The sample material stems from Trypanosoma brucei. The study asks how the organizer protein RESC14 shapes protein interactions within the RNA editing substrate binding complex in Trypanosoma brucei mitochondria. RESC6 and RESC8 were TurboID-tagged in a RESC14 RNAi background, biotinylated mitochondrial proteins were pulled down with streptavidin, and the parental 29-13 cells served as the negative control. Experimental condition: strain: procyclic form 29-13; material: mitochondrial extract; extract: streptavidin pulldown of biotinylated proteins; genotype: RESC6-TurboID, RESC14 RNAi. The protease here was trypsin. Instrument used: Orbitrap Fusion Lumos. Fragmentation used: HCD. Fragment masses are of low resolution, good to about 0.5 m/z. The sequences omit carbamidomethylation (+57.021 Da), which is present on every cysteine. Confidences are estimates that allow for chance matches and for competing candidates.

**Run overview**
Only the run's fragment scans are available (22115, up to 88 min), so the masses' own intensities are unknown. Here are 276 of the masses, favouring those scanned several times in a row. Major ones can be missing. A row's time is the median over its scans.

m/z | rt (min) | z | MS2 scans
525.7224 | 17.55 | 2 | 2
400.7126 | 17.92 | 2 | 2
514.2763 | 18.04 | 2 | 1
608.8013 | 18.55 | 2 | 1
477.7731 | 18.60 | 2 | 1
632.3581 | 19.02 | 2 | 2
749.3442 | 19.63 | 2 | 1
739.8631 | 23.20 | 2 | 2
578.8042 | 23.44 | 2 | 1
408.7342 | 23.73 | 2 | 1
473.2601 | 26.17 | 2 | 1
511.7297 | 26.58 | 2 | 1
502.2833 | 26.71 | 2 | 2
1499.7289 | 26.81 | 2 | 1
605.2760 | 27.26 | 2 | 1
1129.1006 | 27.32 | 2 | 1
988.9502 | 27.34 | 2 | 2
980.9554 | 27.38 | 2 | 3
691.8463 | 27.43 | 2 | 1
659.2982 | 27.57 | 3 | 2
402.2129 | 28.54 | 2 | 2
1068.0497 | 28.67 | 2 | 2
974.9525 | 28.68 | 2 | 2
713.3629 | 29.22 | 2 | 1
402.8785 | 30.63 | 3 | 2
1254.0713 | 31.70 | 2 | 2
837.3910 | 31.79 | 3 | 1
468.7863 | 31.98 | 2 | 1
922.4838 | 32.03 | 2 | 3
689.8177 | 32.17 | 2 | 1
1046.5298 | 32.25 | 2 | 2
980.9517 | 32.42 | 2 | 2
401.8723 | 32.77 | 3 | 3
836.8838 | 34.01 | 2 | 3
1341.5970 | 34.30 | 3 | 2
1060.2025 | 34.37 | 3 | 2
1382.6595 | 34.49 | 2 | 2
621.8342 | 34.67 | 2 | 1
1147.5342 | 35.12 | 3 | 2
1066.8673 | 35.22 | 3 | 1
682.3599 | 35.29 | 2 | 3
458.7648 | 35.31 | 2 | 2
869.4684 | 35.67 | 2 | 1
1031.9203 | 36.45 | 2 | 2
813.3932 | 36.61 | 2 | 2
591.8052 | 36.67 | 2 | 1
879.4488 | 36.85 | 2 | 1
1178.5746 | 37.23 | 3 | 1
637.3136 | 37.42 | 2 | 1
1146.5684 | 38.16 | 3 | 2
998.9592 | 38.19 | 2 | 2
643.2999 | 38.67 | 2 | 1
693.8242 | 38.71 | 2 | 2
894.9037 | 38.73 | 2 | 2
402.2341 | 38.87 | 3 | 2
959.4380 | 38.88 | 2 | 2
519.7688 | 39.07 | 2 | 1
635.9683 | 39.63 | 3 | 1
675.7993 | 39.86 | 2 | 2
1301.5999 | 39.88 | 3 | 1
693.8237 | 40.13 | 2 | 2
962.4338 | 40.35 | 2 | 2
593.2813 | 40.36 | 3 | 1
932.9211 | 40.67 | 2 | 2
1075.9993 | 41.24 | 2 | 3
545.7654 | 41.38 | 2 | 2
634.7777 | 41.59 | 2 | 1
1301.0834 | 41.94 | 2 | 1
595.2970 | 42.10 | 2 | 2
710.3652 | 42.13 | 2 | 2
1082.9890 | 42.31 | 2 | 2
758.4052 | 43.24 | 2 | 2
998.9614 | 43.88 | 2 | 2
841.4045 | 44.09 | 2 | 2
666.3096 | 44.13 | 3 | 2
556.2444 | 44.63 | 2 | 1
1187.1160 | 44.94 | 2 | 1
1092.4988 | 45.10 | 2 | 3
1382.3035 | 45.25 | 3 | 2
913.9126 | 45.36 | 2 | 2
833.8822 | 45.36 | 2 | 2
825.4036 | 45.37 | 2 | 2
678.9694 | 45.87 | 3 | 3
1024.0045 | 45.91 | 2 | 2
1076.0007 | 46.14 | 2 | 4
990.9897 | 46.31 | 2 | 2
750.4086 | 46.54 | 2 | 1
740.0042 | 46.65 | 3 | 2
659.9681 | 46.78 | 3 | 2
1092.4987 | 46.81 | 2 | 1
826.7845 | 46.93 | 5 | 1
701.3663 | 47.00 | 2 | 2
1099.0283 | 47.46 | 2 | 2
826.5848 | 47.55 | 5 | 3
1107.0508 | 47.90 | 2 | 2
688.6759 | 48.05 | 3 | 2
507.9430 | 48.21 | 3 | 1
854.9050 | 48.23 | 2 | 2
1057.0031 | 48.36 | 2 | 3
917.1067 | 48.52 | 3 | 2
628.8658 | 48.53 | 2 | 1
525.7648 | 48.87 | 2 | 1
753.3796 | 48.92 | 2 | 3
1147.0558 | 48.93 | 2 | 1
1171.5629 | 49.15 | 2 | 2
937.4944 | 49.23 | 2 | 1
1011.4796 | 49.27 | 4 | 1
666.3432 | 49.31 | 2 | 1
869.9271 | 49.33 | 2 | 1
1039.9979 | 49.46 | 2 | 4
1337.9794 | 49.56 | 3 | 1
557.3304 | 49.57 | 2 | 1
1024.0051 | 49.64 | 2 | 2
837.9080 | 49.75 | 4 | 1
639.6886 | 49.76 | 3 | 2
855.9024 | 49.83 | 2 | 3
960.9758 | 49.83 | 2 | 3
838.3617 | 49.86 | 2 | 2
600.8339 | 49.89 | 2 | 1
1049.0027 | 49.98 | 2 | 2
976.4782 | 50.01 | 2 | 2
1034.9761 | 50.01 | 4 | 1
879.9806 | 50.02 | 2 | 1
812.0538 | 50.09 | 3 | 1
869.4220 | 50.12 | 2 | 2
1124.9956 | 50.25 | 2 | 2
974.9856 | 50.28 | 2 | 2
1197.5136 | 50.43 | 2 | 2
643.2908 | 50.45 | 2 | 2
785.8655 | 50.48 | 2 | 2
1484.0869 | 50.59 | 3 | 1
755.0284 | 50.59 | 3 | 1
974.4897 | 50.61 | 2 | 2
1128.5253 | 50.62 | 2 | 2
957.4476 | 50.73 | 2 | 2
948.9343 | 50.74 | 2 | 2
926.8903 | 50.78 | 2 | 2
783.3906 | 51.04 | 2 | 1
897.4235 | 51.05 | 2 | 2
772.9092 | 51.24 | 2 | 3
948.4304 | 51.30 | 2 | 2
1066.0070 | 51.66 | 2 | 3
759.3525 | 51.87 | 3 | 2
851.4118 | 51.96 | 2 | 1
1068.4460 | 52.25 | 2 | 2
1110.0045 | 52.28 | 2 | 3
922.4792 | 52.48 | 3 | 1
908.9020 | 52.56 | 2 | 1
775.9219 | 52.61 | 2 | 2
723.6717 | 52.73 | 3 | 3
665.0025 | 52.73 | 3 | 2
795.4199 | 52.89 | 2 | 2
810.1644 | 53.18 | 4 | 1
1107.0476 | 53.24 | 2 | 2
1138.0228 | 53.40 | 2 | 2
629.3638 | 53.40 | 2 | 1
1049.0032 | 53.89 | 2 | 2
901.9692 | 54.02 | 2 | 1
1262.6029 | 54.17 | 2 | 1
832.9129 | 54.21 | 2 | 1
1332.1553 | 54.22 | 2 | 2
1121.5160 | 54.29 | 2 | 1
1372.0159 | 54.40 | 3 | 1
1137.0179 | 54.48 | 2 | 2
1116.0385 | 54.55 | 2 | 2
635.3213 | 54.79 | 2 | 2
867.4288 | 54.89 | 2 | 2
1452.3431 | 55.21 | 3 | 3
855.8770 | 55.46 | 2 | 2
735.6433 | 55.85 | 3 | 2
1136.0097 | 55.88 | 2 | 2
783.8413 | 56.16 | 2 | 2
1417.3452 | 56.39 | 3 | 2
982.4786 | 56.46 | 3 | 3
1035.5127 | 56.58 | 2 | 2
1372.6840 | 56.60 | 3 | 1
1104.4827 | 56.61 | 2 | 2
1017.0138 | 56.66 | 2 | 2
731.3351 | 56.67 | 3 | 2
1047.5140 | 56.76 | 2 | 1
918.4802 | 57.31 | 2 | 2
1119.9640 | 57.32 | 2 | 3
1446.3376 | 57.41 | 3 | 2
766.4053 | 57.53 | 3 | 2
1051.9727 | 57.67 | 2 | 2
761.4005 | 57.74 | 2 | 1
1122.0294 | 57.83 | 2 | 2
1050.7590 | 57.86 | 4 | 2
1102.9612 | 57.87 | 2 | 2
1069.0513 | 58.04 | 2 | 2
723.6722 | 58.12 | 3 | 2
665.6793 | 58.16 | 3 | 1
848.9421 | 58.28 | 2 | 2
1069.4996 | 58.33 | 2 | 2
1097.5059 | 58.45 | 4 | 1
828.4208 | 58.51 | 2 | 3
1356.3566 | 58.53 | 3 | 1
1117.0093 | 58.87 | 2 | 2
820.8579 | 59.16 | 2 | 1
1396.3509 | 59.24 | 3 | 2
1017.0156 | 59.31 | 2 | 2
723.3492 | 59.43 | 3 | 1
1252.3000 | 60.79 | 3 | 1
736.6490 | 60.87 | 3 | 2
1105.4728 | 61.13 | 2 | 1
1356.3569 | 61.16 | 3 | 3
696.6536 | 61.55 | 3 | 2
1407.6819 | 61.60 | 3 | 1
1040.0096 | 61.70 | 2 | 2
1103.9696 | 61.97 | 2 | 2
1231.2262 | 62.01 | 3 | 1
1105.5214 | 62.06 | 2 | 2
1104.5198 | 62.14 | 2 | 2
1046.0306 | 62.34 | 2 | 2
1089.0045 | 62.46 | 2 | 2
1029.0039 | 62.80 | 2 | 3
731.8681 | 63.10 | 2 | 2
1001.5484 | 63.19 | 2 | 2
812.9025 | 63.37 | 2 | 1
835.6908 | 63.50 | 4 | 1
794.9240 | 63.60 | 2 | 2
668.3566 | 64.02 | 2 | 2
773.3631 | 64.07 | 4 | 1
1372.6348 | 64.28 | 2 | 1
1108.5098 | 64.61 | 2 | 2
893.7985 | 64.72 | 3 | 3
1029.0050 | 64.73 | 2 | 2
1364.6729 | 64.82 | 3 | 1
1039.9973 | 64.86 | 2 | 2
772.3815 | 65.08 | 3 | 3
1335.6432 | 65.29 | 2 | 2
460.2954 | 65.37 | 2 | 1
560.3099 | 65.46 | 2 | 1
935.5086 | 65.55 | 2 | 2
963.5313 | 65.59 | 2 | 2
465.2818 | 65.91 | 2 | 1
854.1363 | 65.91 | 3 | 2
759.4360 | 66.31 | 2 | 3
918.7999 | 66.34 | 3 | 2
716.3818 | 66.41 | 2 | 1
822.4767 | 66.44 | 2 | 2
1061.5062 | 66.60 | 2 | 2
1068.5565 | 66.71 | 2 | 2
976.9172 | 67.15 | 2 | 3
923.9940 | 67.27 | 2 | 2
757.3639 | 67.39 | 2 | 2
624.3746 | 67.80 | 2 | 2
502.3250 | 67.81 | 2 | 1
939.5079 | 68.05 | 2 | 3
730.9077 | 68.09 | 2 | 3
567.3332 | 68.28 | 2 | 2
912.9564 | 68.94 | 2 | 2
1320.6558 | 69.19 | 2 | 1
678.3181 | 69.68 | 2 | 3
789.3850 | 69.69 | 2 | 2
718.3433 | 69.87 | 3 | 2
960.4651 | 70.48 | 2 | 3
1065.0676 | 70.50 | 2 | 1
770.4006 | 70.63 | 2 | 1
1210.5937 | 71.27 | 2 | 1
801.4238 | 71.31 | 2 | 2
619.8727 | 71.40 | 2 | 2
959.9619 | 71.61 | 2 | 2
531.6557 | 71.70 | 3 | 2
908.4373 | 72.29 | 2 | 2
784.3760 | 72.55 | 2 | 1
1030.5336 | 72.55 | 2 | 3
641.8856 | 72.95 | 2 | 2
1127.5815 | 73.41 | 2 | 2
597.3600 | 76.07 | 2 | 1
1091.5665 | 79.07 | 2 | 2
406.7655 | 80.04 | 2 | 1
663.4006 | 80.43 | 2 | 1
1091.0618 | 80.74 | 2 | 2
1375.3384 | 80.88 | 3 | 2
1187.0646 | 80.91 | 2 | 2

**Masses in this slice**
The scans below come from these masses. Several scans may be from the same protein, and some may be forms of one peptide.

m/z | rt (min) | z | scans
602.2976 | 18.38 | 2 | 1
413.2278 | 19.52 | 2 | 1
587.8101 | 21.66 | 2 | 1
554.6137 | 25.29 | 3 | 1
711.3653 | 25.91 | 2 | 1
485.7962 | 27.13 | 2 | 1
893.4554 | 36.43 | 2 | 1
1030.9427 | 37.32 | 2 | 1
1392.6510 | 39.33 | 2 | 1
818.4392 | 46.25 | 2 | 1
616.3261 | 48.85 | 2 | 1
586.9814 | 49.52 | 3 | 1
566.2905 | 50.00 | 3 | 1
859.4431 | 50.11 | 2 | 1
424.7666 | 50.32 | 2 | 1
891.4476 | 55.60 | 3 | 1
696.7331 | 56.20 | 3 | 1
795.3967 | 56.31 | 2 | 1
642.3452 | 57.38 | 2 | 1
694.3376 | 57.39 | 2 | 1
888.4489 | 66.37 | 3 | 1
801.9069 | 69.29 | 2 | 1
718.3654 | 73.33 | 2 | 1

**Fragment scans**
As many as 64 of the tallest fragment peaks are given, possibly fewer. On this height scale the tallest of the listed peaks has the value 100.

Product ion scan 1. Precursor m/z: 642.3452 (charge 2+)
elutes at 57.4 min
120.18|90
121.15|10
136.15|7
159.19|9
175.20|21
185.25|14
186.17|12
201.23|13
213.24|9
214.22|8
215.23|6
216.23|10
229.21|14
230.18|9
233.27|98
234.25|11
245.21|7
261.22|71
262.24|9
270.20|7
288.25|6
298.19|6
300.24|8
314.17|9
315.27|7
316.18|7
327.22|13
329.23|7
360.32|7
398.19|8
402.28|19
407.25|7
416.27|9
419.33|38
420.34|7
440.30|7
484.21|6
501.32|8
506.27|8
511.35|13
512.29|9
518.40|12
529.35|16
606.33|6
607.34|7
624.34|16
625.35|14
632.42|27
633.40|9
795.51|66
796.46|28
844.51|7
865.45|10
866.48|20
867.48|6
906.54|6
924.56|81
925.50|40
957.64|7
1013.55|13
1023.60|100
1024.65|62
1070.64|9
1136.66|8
Potential peptides:
  FLVEYNVPFR | 99%
Ion assignments: 136.15 Y immonium; 175.20 y1; 233.27 a2; 261.22 b2; 360.32 b3; 402.28 y3-NH3; 419.33 y3; 420.34 y3 isotope; 501.32 y4-NH3; 518.40 y4; 632.42 y5; 795.51 y6; 796.46 y6 isotope; 865.45 b7; 906.54 y7-H2O; 924.56 y7; 925.50 y7 isotope; 1023.60 y8; 1024.65 y8 isotope; 1136.66 y9

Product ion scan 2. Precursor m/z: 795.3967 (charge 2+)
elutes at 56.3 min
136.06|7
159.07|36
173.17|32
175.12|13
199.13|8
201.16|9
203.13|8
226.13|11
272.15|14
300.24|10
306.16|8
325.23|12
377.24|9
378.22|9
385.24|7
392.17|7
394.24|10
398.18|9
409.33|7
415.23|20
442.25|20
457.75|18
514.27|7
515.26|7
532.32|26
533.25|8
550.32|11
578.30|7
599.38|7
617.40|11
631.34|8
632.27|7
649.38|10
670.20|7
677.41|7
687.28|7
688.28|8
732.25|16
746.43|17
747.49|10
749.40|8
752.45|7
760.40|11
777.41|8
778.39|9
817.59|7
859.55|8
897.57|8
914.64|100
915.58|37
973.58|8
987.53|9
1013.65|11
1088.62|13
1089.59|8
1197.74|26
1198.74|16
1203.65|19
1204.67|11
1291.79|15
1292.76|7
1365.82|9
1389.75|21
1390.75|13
Potential peptides:
  TVWDDNIETEVLR | 98%
Ion assignments: 159.07 W immonium; 173.17 a2; 175.12 y1; 201.16 b2; 617.40 y5 or b5; 746.43 y6; 747.49 y6 isotope; 859.55 y7; 1088.62 y9; 1089.59 y9 isotope; 1203.65 y10; 1204.67 y10 isotope; 1389.75 y11; 1390.75 y11 isotope

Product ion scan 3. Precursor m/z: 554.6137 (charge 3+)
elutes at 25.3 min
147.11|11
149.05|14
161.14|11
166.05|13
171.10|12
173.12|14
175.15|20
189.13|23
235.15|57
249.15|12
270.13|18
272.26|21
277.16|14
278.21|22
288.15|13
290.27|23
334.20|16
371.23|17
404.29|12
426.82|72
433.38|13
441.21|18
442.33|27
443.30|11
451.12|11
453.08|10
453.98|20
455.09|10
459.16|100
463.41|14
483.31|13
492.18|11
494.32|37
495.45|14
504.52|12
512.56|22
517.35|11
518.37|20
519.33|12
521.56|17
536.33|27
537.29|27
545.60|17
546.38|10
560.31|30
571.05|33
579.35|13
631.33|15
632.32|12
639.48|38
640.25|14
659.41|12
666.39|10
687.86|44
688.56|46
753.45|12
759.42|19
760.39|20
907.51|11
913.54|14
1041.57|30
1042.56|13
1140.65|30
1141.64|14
Potential peptides:
  TSVPHVQCSSHAVPR | 99%
Ion assignments: 161.14 a2; 171.10 b2-H2O; 175.15 y1; 189.13 b2; 272.26 y2; 288.15 b3; 290.27 y5²⁺; 371.23 y3; 426.82 y11³⁺; 442.33 y4; 443.30 y4 isotope; 459.16 y12³⁺; 494.32 a5; 521.56 y9²⁺; 571.05 y10²⁺; 579.35 y5; 639.48 y11²⁺; 666.39 y6; 687.86 y12²⁺; 753.45 y7; 913.54 y8; 1041.57 y9; 1042.56 y9 isotope; 1140.65 y10; 1141.64 y10 isotope

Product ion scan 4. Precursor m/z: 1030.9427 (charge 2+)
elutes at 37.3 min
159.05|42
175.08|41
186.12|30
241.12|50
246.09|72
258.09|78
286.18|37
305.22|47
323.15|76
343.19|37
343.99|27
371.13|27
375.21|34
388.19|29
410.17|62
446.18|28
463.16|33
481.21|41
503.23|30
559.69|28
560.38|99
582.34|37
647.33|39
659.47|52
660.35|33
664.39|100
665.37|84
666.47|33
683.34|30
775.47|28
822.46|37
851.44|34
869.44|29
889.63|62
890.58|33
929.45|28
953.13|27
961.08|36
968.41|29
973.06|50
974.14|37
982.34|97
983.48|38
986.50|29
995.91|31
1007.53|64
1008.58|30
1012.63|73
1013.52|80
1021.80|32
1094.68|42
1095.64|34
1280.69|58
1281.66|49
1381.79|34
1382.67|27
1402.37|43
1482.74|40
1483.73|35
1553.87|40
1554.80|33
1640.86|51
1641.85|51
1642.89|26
Potential peptides: no reliable match

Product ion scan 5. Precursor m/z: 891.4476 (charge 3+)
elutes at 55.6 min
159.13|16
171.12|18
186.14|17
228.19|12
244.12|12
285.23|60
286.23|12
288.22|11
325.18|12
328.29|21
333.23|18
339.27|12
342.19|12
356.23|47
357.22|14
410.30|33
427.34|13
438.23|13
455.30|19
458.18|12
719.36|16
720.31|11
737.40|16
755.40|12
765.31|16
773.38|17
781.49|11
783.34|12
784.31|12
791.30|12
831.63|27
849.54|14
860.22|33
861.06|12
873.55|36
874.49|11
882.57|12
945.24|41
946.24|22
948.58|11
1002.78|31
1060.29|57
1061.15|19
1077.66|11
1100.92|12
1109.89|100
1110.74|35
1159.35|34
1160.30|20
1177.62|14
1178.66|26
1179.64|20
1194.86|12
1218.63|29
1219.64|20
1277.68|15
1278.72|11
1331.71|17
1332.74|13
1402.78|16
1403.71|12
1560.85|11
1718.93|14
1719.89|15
Potential peptides:
  GLNAVVDDGIGTSAALGNTDNRDLWK | 99%
Ion assignments: 159.13 W immonium; 171.12 b2; 228.19 b5²⁺; 285.23 b3; 333.23 y2; 339.27 b4-NH3; 356.23 b4; 357.22 b4 isotope; 427.34 a5; 438.23 b5-NH3; 455.30 b5; 737.40 y13²⁺; 773.38 y22³⁺; 784.31 b8; 831.63 y15²⁺; 860.22 y16²⁺; 945.24 y18²⁺; 1002.78 y19²⁺; 1060.29 y20²⁺; 1109.89 y21²⁺; 1159.35 y22²⁺; 1194.86 y23²⁺; 1218.63 y10; 1219.64 y10 isotope; 1331.71 y11; 1332.74 y11 isotope; 1402.78 y12; 1403.71 y12 isotope; 1560.85 y14; 1718.93 y16; 1719.89 y16 isotope

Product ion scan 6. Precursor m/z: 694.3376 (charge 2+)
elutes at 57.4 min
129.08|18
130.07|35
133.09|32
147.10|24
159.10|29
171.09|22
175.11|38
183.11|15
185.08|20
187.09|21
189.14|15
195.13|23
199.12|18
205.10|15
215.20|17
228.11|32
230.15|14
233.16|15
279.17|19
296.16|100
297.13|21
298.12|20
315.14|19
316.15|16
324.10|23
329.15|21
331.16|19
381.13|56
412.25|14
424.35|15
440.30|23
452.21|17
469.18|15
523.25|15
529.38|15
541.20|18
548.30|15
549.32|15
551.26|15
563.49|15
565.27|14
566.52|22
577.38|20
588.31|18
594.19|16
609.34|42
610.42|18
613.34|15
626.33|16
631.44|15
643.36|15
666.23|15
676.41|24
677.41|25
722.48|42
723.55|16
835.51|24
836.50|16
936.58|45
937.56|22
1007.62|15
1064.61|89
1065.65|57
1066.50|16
Potential peptides:
  CYGATLLSFAER | 99%
Ion assignments: 133.09 a1; 175.11 y1; 296.16 a2; 324.10 b2; 381.13 b3; 452.21 b4; 609.34 y5; 610.42 y5 isotope; 666.23 b6; 722.48 y6; 723.55 y6 isotope; 835.51 y7; 836.50 y7 isotope; 936.58 y8; 937.56 y8 isotope; 1007.62 y9; 1064.61 y10; 1065.65 y10 isotope

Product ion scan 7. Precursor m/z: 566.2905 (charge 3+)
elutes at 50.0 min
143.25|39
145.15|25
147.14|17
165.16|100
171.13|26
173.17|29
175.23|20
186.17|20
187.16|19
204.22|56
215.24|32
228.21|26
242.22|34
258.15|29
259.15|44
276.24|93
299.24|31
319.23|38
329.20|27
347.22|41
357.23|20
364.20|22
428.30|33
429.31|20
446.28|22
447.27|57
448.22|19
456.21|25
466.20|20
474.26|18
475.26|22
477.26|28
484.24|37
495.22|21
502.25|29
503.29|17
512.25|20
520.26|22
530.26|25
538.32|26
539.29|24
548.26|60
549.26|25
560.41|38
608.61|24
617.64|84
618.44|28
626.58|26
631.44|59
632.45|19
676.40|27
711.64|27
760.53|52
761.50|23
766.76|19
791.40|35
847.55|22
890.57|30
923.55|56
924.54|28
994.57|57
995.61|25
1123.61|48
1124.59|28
Potential peptides:
  FQAVQEAYEALKDGK | 99%
Ion assignments: 147.14 y1; 186.17 y2-H2O; 204.22 y2; 258.15 b2-H2O; 259.15 b2-NH3; 276.24 b2; 319.23 y3; 329.20 b3-H2O; 347.22 b3; 428.30 b4-H2O; 446.28 b4; 447.27 y4; 448.22 y4 isotope; 560.41 y5; 626.58 y11²⁺; 631.44 y6; 632.45 y6 isotope; 711.64 y13²⁺; 760.53 y7; 761.50 y7 isotope; 923.55 y8; 924.54 y8 isotope; 994.57 y9; 995.61 y9 isotope; 1123.61 y10; 1124.59 y10 isotope

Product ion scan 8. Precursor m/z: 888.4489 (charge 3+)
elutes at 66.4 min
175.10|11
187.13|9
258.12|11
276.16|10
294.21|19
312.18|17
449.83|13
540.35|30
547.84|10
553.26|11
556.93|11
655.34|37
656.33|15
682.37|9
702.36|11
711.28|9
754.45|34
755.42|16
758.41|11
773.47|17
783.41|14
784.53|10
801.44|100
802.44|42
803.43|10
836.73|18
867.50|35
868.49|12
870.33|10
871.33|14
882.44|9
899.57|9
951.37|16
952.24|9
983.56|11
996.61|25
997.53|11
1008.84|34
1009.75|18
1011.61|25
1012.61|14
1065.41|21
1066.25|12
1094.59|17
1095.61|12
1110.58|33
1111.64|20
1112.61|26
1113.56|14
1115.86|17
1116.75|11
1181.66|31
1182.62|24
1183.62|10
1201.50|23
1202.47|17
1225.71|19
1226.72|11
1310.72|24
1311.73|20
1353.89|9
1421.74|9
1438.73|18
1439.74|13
Potential peptides:
  ESEREAVPITLQEANELVDTYTR | 99%
Ion assignments: 175.10 y1; 276.16 y2; 449.83 b8²⁺; 540.35 y4; 556.93 b10²⁺; 655.34 y5; 656.33 y5 isotope; 702.36 b6; 754.45 y6; 755.42 y6 isotope; 773.47 a7 or y20³⁺; 783.41 b7-H2O; 801.44 b7; 802.44 b7 isotope; 867.50 y7; 868.49 y7 isotope; 983.56 a9; 996.61 y8; 997.53 y8 isotope; 1011.61 b9; 1012.61 b9 isotope; 1094.59 b10-H2O; 1110.58 y9; 1111.64 y9 isotope; 1112.61 b10; 1113.56 b10 isotope; 1181.66 y10; 1182.62 y10 isotope; 1225.71 b11; 1226.72 b11 isotope; 1310.72 y11; 1311.73 y11 isotope; 1353.89 b12; 1421.74 y12-NH3; 1438.73 y12; 1439.74 y12 isotope

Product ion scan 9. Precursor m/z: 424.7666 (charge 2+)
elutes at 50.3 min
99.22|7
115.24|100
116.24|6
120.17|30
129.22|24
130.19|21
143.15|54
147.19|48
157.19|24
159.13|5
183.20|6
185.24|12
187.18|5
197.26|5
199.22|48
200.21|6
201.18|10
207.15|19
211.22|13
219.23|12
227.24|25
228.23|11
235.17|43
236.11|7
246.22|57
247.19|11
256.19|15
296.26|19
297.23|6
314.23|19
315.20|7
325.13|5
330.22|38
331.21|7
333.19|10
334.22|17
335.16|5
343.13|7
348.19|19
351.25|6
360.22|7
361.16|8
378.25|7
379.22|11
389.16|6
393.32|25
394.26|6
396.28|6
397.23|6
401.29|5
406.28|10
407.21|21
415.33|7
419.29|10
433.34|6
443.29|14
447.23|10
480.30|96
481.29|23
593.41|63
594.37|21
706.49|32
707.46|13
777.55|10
Potential peptides:
  AALISFVK | 99%
Ion assignments: 115.24 a2; 120.17 F immonium; 129.22 y1-H2O; 143.15 b2; 147.19 y1; 246.22 y2; 256.19 b3; 351.25 b4-H2O; 393.32 y3; 394.26 y3 isotope; 480.30 y4; 481.29 y4 isotope; 593.41 y5; 594.37 y5 isotope; 706.49 y6; 707.46 y6 isotope; 777.55 y7

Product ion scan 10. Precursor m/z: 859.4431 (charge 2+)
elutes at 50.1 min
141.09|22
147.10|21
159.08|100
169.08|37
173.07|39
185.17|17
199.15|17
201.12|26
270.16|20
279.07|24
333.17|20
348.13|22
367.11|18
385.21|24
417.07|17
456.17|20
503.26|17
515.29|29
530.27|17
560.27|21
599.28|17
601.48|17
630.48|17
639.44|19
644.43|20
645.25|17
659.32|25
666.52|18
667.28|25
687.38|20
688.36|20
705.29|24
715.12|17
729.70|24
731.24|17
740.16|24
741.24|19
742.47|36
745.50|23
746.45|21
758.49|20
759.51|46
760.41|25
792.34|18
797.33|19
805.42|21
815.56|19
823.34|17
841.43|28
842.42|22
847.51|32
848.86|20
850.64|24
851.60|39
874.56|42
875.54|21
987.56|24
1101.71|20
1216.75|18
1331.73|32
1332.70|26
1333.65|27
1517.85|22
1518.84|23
Compared with scan 2, the neutral mass is about 128.09 Da heavier. The peaks in common include that scan's b2. Moved by the same mass: that scan's y6 to 874.56 (y7 here), y7 to 987.56 (y8 here), y9 to 1216.75 (y10 here), y10 to 1331.73 (y11 here), y11 to 1517.85 (y12 here).
Potential peptides:
  TVWDDNIETEVLRK | 99%
Ion assignments: 147.10 y1; 159.08 W immonium; 173.07 a2; 201.12 b2; 515.29 y4; 599.28 b5-H2O; 644.43 y5; 666.52 y11²⁺; 731.24 b6; 745.50 y6; 759.51 y12²⁺; 850.64 prec-H2O²⁺; 874.56 y7; 875.54 y7 isotope; 987.56 y8; 1101.71 y9; 1216.75 y10; 1331.73 y11; 1332.70 y11 isotope; 1517.85 y12; 1518.84 y12 isotope

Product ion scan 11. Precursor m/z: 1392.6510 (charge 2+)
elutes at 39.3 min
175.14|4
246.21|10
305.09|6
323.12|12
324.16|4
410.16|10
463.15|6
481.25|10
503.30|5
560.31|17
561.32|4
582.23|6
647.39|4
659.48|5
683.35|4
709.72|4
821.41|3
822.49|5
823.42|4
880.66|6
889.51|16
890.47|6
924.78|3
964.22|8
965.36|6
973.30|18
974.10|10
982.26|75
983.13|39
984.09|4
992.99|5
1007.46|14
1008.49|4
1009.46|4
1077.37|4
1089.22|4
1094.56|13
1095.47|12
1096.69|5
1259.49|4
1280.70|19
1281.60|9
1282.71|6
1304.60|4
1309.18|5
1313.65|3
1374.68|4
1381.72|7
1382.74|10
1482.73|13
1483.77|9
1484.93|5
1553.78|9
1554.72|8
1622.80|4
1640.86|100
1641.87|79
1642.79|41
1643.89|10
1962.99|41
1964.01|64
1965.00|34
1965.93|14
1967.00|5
Potential peptides: unknown

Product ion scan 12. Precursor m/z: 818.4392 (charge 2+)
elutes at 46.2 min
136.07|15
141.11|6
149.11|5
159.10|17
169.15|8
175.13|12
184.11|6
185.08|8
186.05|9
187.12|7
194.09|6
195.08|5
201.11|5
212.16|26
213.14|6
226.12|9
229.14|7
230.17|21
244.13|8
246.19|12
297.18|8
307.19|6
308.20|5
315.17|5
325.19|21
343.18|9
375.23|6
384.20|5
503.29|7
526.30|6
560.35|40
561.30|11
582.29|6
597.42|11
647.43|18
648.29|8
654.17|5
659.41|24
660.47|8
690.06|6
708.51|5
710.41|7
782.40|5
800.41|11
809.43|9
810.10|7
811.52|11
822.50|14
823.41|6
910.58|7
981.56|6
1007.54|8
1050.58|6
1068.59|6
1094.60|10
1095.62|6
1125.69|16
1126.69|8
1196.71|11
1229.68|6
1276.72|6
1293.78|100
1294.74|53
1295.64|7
Potential peptides:
  QTIPAGSAVTIAYSTR | 99%
Ion assignments: 136.07 Y immonium; 175.13 y1; 212.16 b2-H2O; 230.17 b2; 315.17 a3; 325.19 b3-H2O; 343.18 b3; 526.30 y4; 597.42 y5; 647.43 y13²⁺; 708.51 b8-H2O; 710.41 y6; 809.43 prec-H2O²⁺; 811.52 y7; 910.58 y8; 981.56 y9; 1050.58 y10-H2O; 1068.59 y10; 1125.69 y11; 1126.69 y11 isotope; 1196.71 y12; 1276.72 y13-NH3; 1293.78 y13; 1294.74 y13 isotope

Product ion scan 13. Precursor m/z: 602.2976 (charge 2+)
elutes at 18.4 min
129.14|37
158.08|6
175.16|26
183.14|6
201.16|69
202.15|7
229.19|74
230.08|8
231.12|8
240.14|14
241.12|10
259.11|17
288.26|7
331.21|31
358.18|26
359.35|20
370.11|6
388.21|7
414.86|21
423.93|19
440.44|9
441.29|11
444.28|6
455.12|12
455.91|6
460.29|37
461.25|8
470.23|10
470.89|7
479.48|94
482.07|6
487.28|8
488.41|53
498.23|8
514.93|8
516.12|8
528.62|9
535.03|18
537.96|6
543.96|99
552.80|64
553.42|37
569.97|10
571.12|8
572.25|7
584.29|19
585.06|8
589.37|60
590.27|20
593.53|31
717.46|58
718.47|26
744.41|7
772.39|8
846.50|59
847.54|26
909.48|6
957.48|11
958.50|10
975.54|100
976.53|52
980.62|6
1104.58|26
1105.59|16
Potential peptides:
  VEEEKEEGVR | 99%
Ion assignments: 158.08 y1-NH3; 175.16 y1; 201.16 a2; 229.19 b2; 331.21 y3; 358.18 b3; 414.86 y7-H2O²⁺; 423.93 y7²⁺; 460.29 y4; 461.25 y4 isotope; 470.23 b4-NH3; 487.28 b4; 488.41 y8²⁺; 552.80 y9²⁺; 589.37 y5; 590.27 y5 isotope; 593.53 prec-H2O²⁺; 717.46 y6; 718.47 y6 isotope; 744.41 b6; 846.50 y7; 847.54 y7 isotope; 957.48 y8-H2O; 975.54 y8; 976.53 y8 isotope; 1104.58 y9; 1105.59 y9 isotope

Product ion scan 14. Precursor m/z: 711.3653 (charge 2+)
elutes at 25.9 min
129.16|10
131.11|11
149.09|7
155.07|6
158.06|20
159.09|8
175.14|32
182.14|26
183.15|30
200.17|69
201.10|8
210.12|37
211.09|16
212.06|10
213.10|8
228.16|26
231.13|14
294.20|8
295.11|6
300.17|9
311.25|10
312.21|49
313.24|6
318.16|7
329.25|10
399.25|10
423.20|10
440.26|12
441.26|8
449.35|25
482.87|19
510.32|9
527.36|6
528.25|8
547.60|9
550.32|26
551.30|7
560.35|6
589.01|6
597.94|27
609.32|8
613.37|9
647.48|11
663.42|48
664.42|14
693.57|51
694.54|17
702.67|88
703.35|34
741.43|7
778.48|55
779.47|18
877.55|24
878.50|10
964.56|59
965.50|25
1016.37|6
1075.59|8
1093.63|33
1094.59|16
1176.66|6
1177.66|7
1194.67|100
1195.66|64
Potential peptides:
  QVTESVDLTHHR | 99%
Ion assignments: 158.06 y1-NH3; 175.14 y1; 200.17 a2; 210.12 b2-H2O; 228.16 b2; 294.20 y2-H2O; 311.25 b3-H2O; 312.21 y2; 329.25 b3; 440.26 b4-H2O; 449.35 y3; 482.87 y8²⁺; 527.36 b5-H2O; 528.25 b5-NH3; 550.32 y4; 551.30 y4 isotope; 589.01 y10-H2O²⁺; 597.94 y10²⁺; 647.48 y11²⁺; 663.42 y5; 664.42 y5 isotope; 702.67 prec-H2O²⁺; 741.43 b7-H2O; 778.48 y6; 779.47 y6 isotope; 877.55 y7; 878.50 y7 isotope; 964.56 y8; 965.50 y8 isotope; 1075.59 y9-H2O; 1093.63 y9; 1094.59 y9 isotope; 1176.66 y10-H2O; 1177.66 y10-NH3; 1194.67 y10; 1195.66 y10 isotope

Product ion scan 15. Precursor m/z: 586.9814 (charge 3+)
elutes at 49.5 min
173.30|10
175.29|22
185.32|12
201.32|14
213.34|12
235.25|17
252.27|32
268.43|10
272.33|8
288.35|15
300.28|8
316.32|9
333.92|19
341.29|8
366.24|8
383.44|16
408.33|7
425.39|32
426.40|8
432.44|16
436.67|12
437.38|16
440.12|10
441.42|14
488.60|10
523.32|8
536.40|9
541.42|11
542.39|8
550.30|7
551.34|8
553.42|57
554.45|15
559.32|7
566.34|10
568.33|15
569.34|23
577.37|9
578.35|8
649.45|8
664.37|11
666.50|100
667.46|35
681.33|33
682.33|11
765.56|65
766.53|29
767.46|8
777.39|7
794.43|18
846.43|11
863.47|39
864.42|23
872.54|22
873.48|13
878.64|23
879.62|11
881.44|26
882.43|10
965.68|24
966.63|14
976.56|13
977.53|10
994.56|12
Potential peptides:
  NHNAEDLSLVLQHIR | 99%
Ion assignments: 175.29 y1; 213.34 y3²⁺; 252.27 b2; 288.35 y2; 333.92 y5²⁺; 341.29 b6²⁺; 366.24 b3; 383.44 y6²⁺; 408.33 y3-NH3; 425.39 y3; 426.40 y3 isotope; 432.44 b8-H2O²⁺; 437.38 b4; 440.12 y7²⁺; 441.42 b8²⁺; 536.40 y4-NH3; 553.42 y4; 554.45 y4 isotope; 566.34 b5; 649.45 y5-NH3; 666.50 y5; 667.46 y5 isotope; 681.33 b6; 682.33 b6 isotope; 765.56 y6; 766.53 y6 isotope; 777.39 b7-NH3; 794.43 b7; 863.47 b8-H2O; 864.42 b8-H2O isotope; 878.64 y7; 879.62 y7 isotope; 881.44 b8; 882.43 b8 isotope; 965.68 y8; 966.63 y8 isotope; 976.56 b9-H2O; 977.53 b9-H2O isotope; 994.56 b9

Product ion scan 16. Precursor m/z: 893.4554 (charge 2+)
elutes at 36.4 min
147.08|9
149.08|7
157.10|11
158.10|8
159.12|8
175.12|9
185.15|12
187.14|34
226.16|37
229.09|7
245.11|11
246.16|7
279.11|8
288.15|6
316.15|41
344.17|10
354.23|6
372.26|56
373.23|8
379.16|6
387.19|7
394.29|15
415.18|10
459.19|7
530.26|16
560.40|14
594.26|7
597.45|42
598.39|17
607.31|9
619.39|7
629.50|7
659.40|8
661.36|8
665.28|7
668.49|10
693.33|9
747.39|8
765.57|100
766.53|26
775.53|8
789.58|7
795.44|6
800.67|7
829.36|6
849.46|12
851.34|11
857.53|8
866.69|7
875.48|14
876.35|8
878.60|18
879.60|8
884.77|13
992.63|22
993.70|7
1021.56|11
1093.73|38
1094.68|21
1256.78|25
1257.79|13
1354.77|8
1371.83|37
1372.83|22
Potential peptides:
  ADEVDYTNLPAPKPQK | 99%
Ion assignments: 147.08 y1; 187.14 b2; 288.15 a3; 316.15 b3; 354.23 y3-H2O; 372.26 y3; 373.23 y3 isotope; 387.19 a4; 415.18 b4; 530.26 b5; 597.45 y5; 598.39 y5 isotope; 665.28 a6; 668.49 y6; 693.33 b6; 765.57 y7; 766.53 y7 isotope; 800.67 y14²⁺; 878.60 y8; 879.60 y8 isotope; 884.77 prec-H2O²⁺; 992.63 y9; 993.70 y9 isotope; 1021.56 b9; 1093.73 y10; 1094.68 y10 isotope; 1256.78 y11; 1257.79 y11 isotope; 1354.77 y12-NH3; 1371.83 y12; 1372.83 y12 isotope

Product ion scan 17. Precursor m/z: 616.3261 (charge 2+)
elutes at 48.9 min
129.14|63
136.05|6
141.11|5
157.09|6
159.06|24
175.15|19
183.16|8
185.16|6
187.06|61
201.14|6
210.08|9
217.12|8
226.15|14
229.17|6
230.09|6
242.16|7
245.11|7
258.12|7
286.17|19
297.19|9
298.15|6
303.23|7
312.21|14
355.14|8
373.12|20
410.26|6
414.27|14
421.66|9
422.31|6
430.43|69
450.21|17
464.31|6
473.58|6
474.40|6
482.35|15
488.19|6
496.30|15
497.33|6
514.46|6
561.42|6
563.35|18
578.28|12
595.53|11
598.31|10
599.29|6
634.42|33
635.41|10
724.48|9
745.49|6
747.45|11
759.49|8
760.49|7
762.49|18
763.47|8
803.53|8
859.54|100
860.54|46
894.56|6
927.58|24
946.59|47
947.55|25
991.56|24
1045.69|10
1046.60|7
Potential peptides:
  GEVSPQALFQR | 99%
Ion assignments: 157.09 y1-H2O; 159.06 a2; 175.15 y1; 187.06 b2; 258.12 a3; 286.17 b3; 303.23 y2; 355.14 b4-H2O; 373.12 b4; 430.43 y7²⁺; 450.21 y3; 563.35 y4; 598.31 b6; 634.42 y5; 635.41 y5 isotope; 745.49 y6-NH3; 762.49 y6; 763.47 y6 isotope; 859.54 y7; 860.54 y7 isotope; 946.59 y8; 947.55 y8 isotope; 1045.69 y9; 1046.60 y9 isotope

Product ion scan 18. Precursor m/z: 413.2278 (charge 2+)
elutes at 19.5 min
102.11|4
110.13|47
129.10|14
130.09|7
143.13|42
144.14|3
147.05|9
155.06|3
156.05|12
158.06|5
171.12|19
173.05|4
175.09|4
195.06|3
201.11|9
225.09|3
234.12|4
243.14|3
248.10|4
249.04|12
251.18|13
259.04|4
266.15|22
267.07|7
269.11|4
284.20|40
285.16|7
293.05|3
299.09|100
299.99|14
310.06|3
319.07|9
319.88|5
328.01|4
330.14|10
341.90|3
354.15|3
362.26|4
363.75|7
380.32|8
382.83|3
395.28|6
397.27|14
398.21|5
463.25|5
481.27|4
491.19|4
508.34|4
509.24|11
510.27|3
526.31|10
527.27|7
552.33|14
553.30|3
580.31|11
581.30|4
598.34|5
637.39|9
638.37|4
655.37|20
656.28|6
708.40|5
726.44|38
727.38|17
Potential peptides:
  VAEELHK | 99%
Ion assignments: 110.13 H immonium; 129.10 y1-H2O; 143.13 a2; 147.05 y1; 171.12 b2; 266.15 y2-H2O; 284.20 y2; 363.75 y6²⁺; 380.32 y3-NH3; 397.27 y3; 398.21 y3 isotope; 508.34 y4-H2O; 509.24 y4-NH3; 510.27 y4-NH3 isotope; 526.31 y4; 637.39 y5-H2O; 655.37 y5; 656.28 y5 isotope; 708.40 y6-H2O; 726.44 y6; 727.38 y6 isotope

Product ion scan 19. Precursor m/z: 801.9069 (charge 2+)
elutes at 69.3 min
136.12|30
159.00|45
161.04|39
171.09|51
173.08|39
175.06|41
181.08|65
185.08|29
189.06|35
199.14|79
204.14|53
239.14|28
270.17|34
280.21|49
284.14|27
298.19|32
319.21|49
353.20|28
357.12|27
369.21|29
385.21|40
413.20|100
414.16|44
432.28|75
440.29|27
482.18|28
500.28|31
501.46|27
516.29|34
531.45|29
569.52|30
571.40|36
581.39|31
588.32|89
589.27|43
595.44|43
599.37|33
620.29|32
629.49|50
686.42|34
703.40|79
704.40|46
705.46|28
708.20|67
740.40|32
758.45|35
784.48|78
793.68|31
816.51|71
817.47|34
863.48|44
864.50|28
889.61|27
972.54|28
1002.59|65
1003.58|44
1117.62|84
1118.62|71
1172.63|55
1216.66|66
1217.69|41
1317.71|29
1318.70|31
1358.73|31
Potential peptides:
  TSPTVDWIDGVLDGK | 99%
Ion assignments: 159.00 W immonium; 161.04 a2; 171.09 b2-H2O; 189.06 b2; 204.14 y2; 319.21 y3; 369.21 b4-H2O; 432.28 y4; 531.45 y5; 588.32 y6; 589.27 y6 isotope; 703.40 y7; 704.40 y7 isotope; 708.20 y13²⁺; 816.51 y8; 817.47 y8 isotope; 1002.59 y9; 1003.58 y9 isotope; 1117.62 y10; 1118.62 y10 isotope; 1216.66 y11; 1217.69 y11 isotope; 1317.71 y12

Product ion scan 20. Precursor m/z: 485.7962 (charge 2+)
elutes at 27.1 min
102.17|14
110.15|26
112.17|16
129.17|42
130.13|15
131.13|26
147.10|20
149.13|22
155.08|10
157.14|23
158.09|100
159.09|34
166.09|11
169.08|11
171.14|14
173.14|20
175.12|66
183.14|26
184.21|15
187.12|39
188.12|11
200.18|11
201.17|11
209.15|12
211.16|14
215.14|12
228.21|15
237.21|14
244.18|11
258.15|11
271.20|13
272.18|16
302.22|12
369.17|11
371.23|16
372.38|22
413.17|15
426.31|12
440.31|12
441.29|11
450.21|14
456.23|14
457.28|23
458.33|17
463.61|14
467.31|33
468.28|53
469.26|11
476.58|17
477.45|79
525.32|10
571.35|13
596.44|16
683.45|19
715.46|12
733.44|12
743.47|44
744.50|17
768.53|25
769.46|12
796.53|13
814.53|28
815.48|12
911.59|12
Potential peptides:
  RAPTVASLR | 99%
Ion assignments: 129.17 a1; 157.14 y1-H2O; 158.09 y1-NH3; 175.12 y1; 200.18 a2; 211.16 b2-NH3; 228.21 b2; 271.20 y2-NH3; 372.38 y7²⁺; 426.31 b4; 525.32 b5; 596.44 b6; 683.45 b7; 743.47 y7; 744.50 y7 isotope; 796.53 b8; 814.53 y8; 815.48 y8 isotope

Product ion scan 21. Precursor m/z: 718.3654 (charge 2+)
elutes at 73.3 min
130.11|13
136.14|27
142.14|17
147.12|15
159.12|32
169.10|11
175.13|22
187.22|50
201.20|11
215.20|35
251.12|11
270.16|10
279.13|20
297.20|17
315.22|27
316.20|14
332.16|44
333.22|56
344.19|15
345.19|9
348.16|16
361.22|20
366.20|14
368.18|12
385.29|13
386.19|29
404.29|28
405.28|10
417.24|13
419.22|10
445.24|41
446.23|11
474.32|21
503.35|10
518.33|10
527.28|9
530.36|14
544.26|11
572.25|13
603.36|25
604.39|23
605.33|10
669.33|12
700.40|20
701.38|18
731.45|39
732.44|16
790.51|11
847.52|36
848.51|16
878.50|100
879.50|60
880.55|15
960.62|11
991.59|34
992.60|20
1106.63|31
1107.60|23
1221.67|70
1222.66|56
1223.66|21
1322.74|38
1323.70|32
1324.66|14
Potential peptides:
  ITDDIFQELWR | 99%
Ion assignments: 159.12 W immonium; 175.13 y1; 187.22 a2; 215.20 b2; 344.19 y2-NH3; 361.22 y2; 366.20 y5²⁺; 417.24 a4; 445.24 b4; 446.23 b4 isotope; 474.32 y3; 530.36 a5; 603.36 y4; 731.45 y5; 732.44 y5 isotope; 878.50 y6; 879.50 y6 isotope; 991.59 y7; 992.60 y7 isotope; 1106.63 y8; 1107.60 y8 isotope; 1221.67 y9; 1222.66 y9 isotope; 1322.74 y10; 1323.70 y10 isotope

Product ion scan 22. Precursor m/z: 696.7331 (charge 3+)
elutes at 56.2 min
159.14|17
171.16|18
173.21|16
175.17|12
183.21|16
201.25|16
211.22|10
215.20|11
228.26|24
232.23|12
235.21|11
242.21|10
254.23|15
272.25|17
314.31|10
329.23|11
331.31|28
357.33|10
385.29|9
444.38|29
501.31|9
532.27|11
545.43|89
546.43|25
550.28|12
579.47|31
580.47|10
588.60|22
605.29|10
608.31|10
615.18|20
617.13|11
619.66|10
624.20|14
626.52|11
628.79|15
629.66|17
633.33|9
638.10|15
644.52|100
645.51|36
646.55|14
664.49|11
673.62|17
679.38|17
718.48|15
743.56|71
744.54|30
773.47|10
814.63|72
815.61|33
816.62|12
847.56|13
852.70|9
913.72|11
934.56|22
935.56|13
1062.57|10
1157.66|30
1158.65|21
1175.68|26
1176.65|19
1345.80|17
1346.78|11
Potential peptides:
  LSALPHVESPGSVAVVTLVGR | 99%
Ion assignments: 173.21 a2; 175.17 y1; 183.21 b2-H2O; 201.25 b2; 215.20 y2-NH3; 232.23 y2; 254.23 b3-H2O; 272.25 b3; 314.31 y3-NH3; 331.31 y3; 357.33 a4; 385.29 b4; 444.38 y4; 545.43 y5; 546.43 y5 isotope; 579.47 b12-H2O²⁺; 588.60 b12²⁺; 626.52 y6-H2O; 638.10 b13²⁺; 644.52 y6; 645.51 y6 isotope; 664.49 b14-H2O²⁺; 673.62 b14²⁺; 718.48 b7; 743.56 y7; 744.54 y7 isotope; 814.63 y8; 815.61 y8 isotope; 847.56 b8; 852.70 y17²⁺; 913.72 y9; 934.56 b9; 935.56 b9 isotope; 1157.66 b12-H2O; 1158.65 b12-H2O isotope; 1175.68 b12; 1176.65 b12 isotope; 1345.80 b14; 1346.78 b14 isotope

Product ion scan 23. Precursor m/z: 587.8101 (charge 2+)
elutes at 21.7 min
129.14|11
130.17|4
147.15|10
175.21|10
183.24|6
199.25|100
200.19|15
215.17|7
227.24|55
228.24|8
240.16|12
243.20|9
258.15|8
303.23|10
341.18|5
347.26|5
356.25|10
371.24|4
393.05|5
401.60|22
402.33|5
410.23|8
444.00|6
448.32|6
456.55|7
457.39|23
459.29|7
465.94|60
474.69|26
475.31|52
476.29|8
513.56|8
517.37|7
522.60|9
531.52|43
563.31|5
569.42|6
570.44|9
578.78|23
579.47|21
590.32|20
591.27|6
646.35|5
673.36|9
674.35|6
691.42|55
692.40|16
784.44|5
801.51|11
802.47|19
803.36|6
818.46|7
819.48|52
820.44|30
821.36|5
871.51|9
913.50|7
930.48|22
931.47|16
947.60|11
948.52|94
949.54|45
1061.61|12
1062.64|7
Potential peptides:
  LLEQTDGRDK | 99%
Ion assignments: 129.14 y1-H2O; 147.15 y1; 199.25 a2; 227.24 b2; 356.25 b3; 410.23 y7²⁺; 457.39 b8²⁺ or y4-H2O; 465.94 y8-H2O²⁺; 475.31 y4; 476.29 y4 isotope; 531.52 y9²⁺; 578.78 prec-H2O²⁺; 590.32 y5; 591.27 y5 isotope; 673.36 y6-H2O; 691.42 y6; 692.40 y6 isotope; 801.51 y7-H2O; 802.47 y7-NH3; 803.36 y7-NH3 isotope; 819.48 y7; 820.44 y7 isotope; 913.50 b8; 930.48 y8-H2O; 948.52 y8; 949.54 y8 isotope; 1061.61 y9; 1062.64 y9 isotope

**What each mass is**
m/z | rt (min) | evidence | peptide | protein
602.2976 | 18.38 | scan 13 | VEEEKEEGVR | Tb06.4M18.550
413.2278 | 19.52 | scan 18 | VAEELHK | Uncharacterized protein (Q38AG1)
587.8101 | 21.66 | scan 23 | LLEQTDGRDK | Glycosomal membrane protein, putative (Q383C6)
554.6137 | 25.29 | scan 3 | TSVPHVQCSSHAVPR | Tb06.4M18.830
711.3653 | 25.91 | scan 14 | QVTESVDLTHHR | Tb06.4M18.830
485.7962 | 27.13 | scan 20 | RAPTVASLR | Tb06.4M18.830
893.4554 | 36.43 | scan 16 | ADEVDYTNLPAPKPQK | Uncharacterized protein (Q38AG1)
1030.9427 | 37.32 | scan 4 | no label | -
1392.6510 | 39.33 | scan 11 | no label | -
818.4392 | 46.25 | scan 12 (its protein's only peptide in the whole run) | QTIPAGSAVTIAYSTR | Tb04.2L9.370 (rests on one peptide)
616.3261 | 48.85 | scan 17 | GEVSPQALFQR | Tb06.4M18.830
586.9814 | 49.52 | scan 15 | NHNAEDLSLVLQHIR | Tb06.4M18.830
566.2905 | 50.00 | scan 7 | FQAVQEAYEALKDGK | Tb08.10K10.810
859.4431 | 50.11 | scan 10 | TVWDDNIETEVLRK | Uncharacterized protein (Q38AG1)
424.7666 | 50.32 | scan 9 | AALISFVK | Glycosomal membrane protein, putative (Q383C6)
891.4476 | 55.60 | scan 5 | GLNAVVDDGIGTSAALGNTDNRDLWK | Uncharacterized protein (Q388F2)
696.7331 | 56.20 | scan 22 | LSALPHVESPGSVAVVTLVGR | Tb06.4M18.550
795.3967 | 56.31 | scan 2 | TVWDDNIETEVLR | Uncharacterized protein (Q38AG1)
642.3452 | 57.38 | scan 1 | FLVEYNVPFR | Tb06.4M18.550
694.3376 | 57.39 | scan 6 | CYGATLLSFAER | Tb06.4M18.550
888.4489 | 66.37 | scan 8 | ESEREAVPITLQEANELVDTYTR | Tb06.4M18.830
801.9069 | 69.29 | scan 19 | TSPTVDWIDGVLDGK | Tb08.10K10.810
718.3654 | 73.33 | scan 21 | ITDDIFQELWR | Tb06.4M18.830

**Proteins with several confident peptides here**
- Scans 1, 6, 13 and 22: 4 peptides of Uncharacterized protein (Tb06.4M18.550, Q584T7). These scans cover residues 108-117, 156-176, 207-216 and 227-238 of its 287 residues.
- Scans 2, 10, 16 and 18: 4 peptides of Uncharacterized protein (Tb10.6k15.2510, Q38AG1). These scans cover residues 157-163 and 209-238 of its 255 residues.
- Scans 3, 8, 14, 15, 17, 20 and 21: 7 peptides of Uncharacterized protein (Tb06.4M18.830, Q584R8). These scans cover residues 55-92, 248-258, 450-461, 556-564, 567-581 and 607-617 of its 721 residues.
- Scans 7 and 19: 2 peptides of Chaperone protein DNAJ, putative (Tb08.10K10.810, Q57YQ8). These scans cover residues 86-100 and 173-187 of its 230 residues.
- Scans 9 and 23: 2 peptides of Glycosomal membrane protein, putative (Tb11.01.3370, Q383C6). These scans cover residues 10-19 and 165-172 of its 218 residues.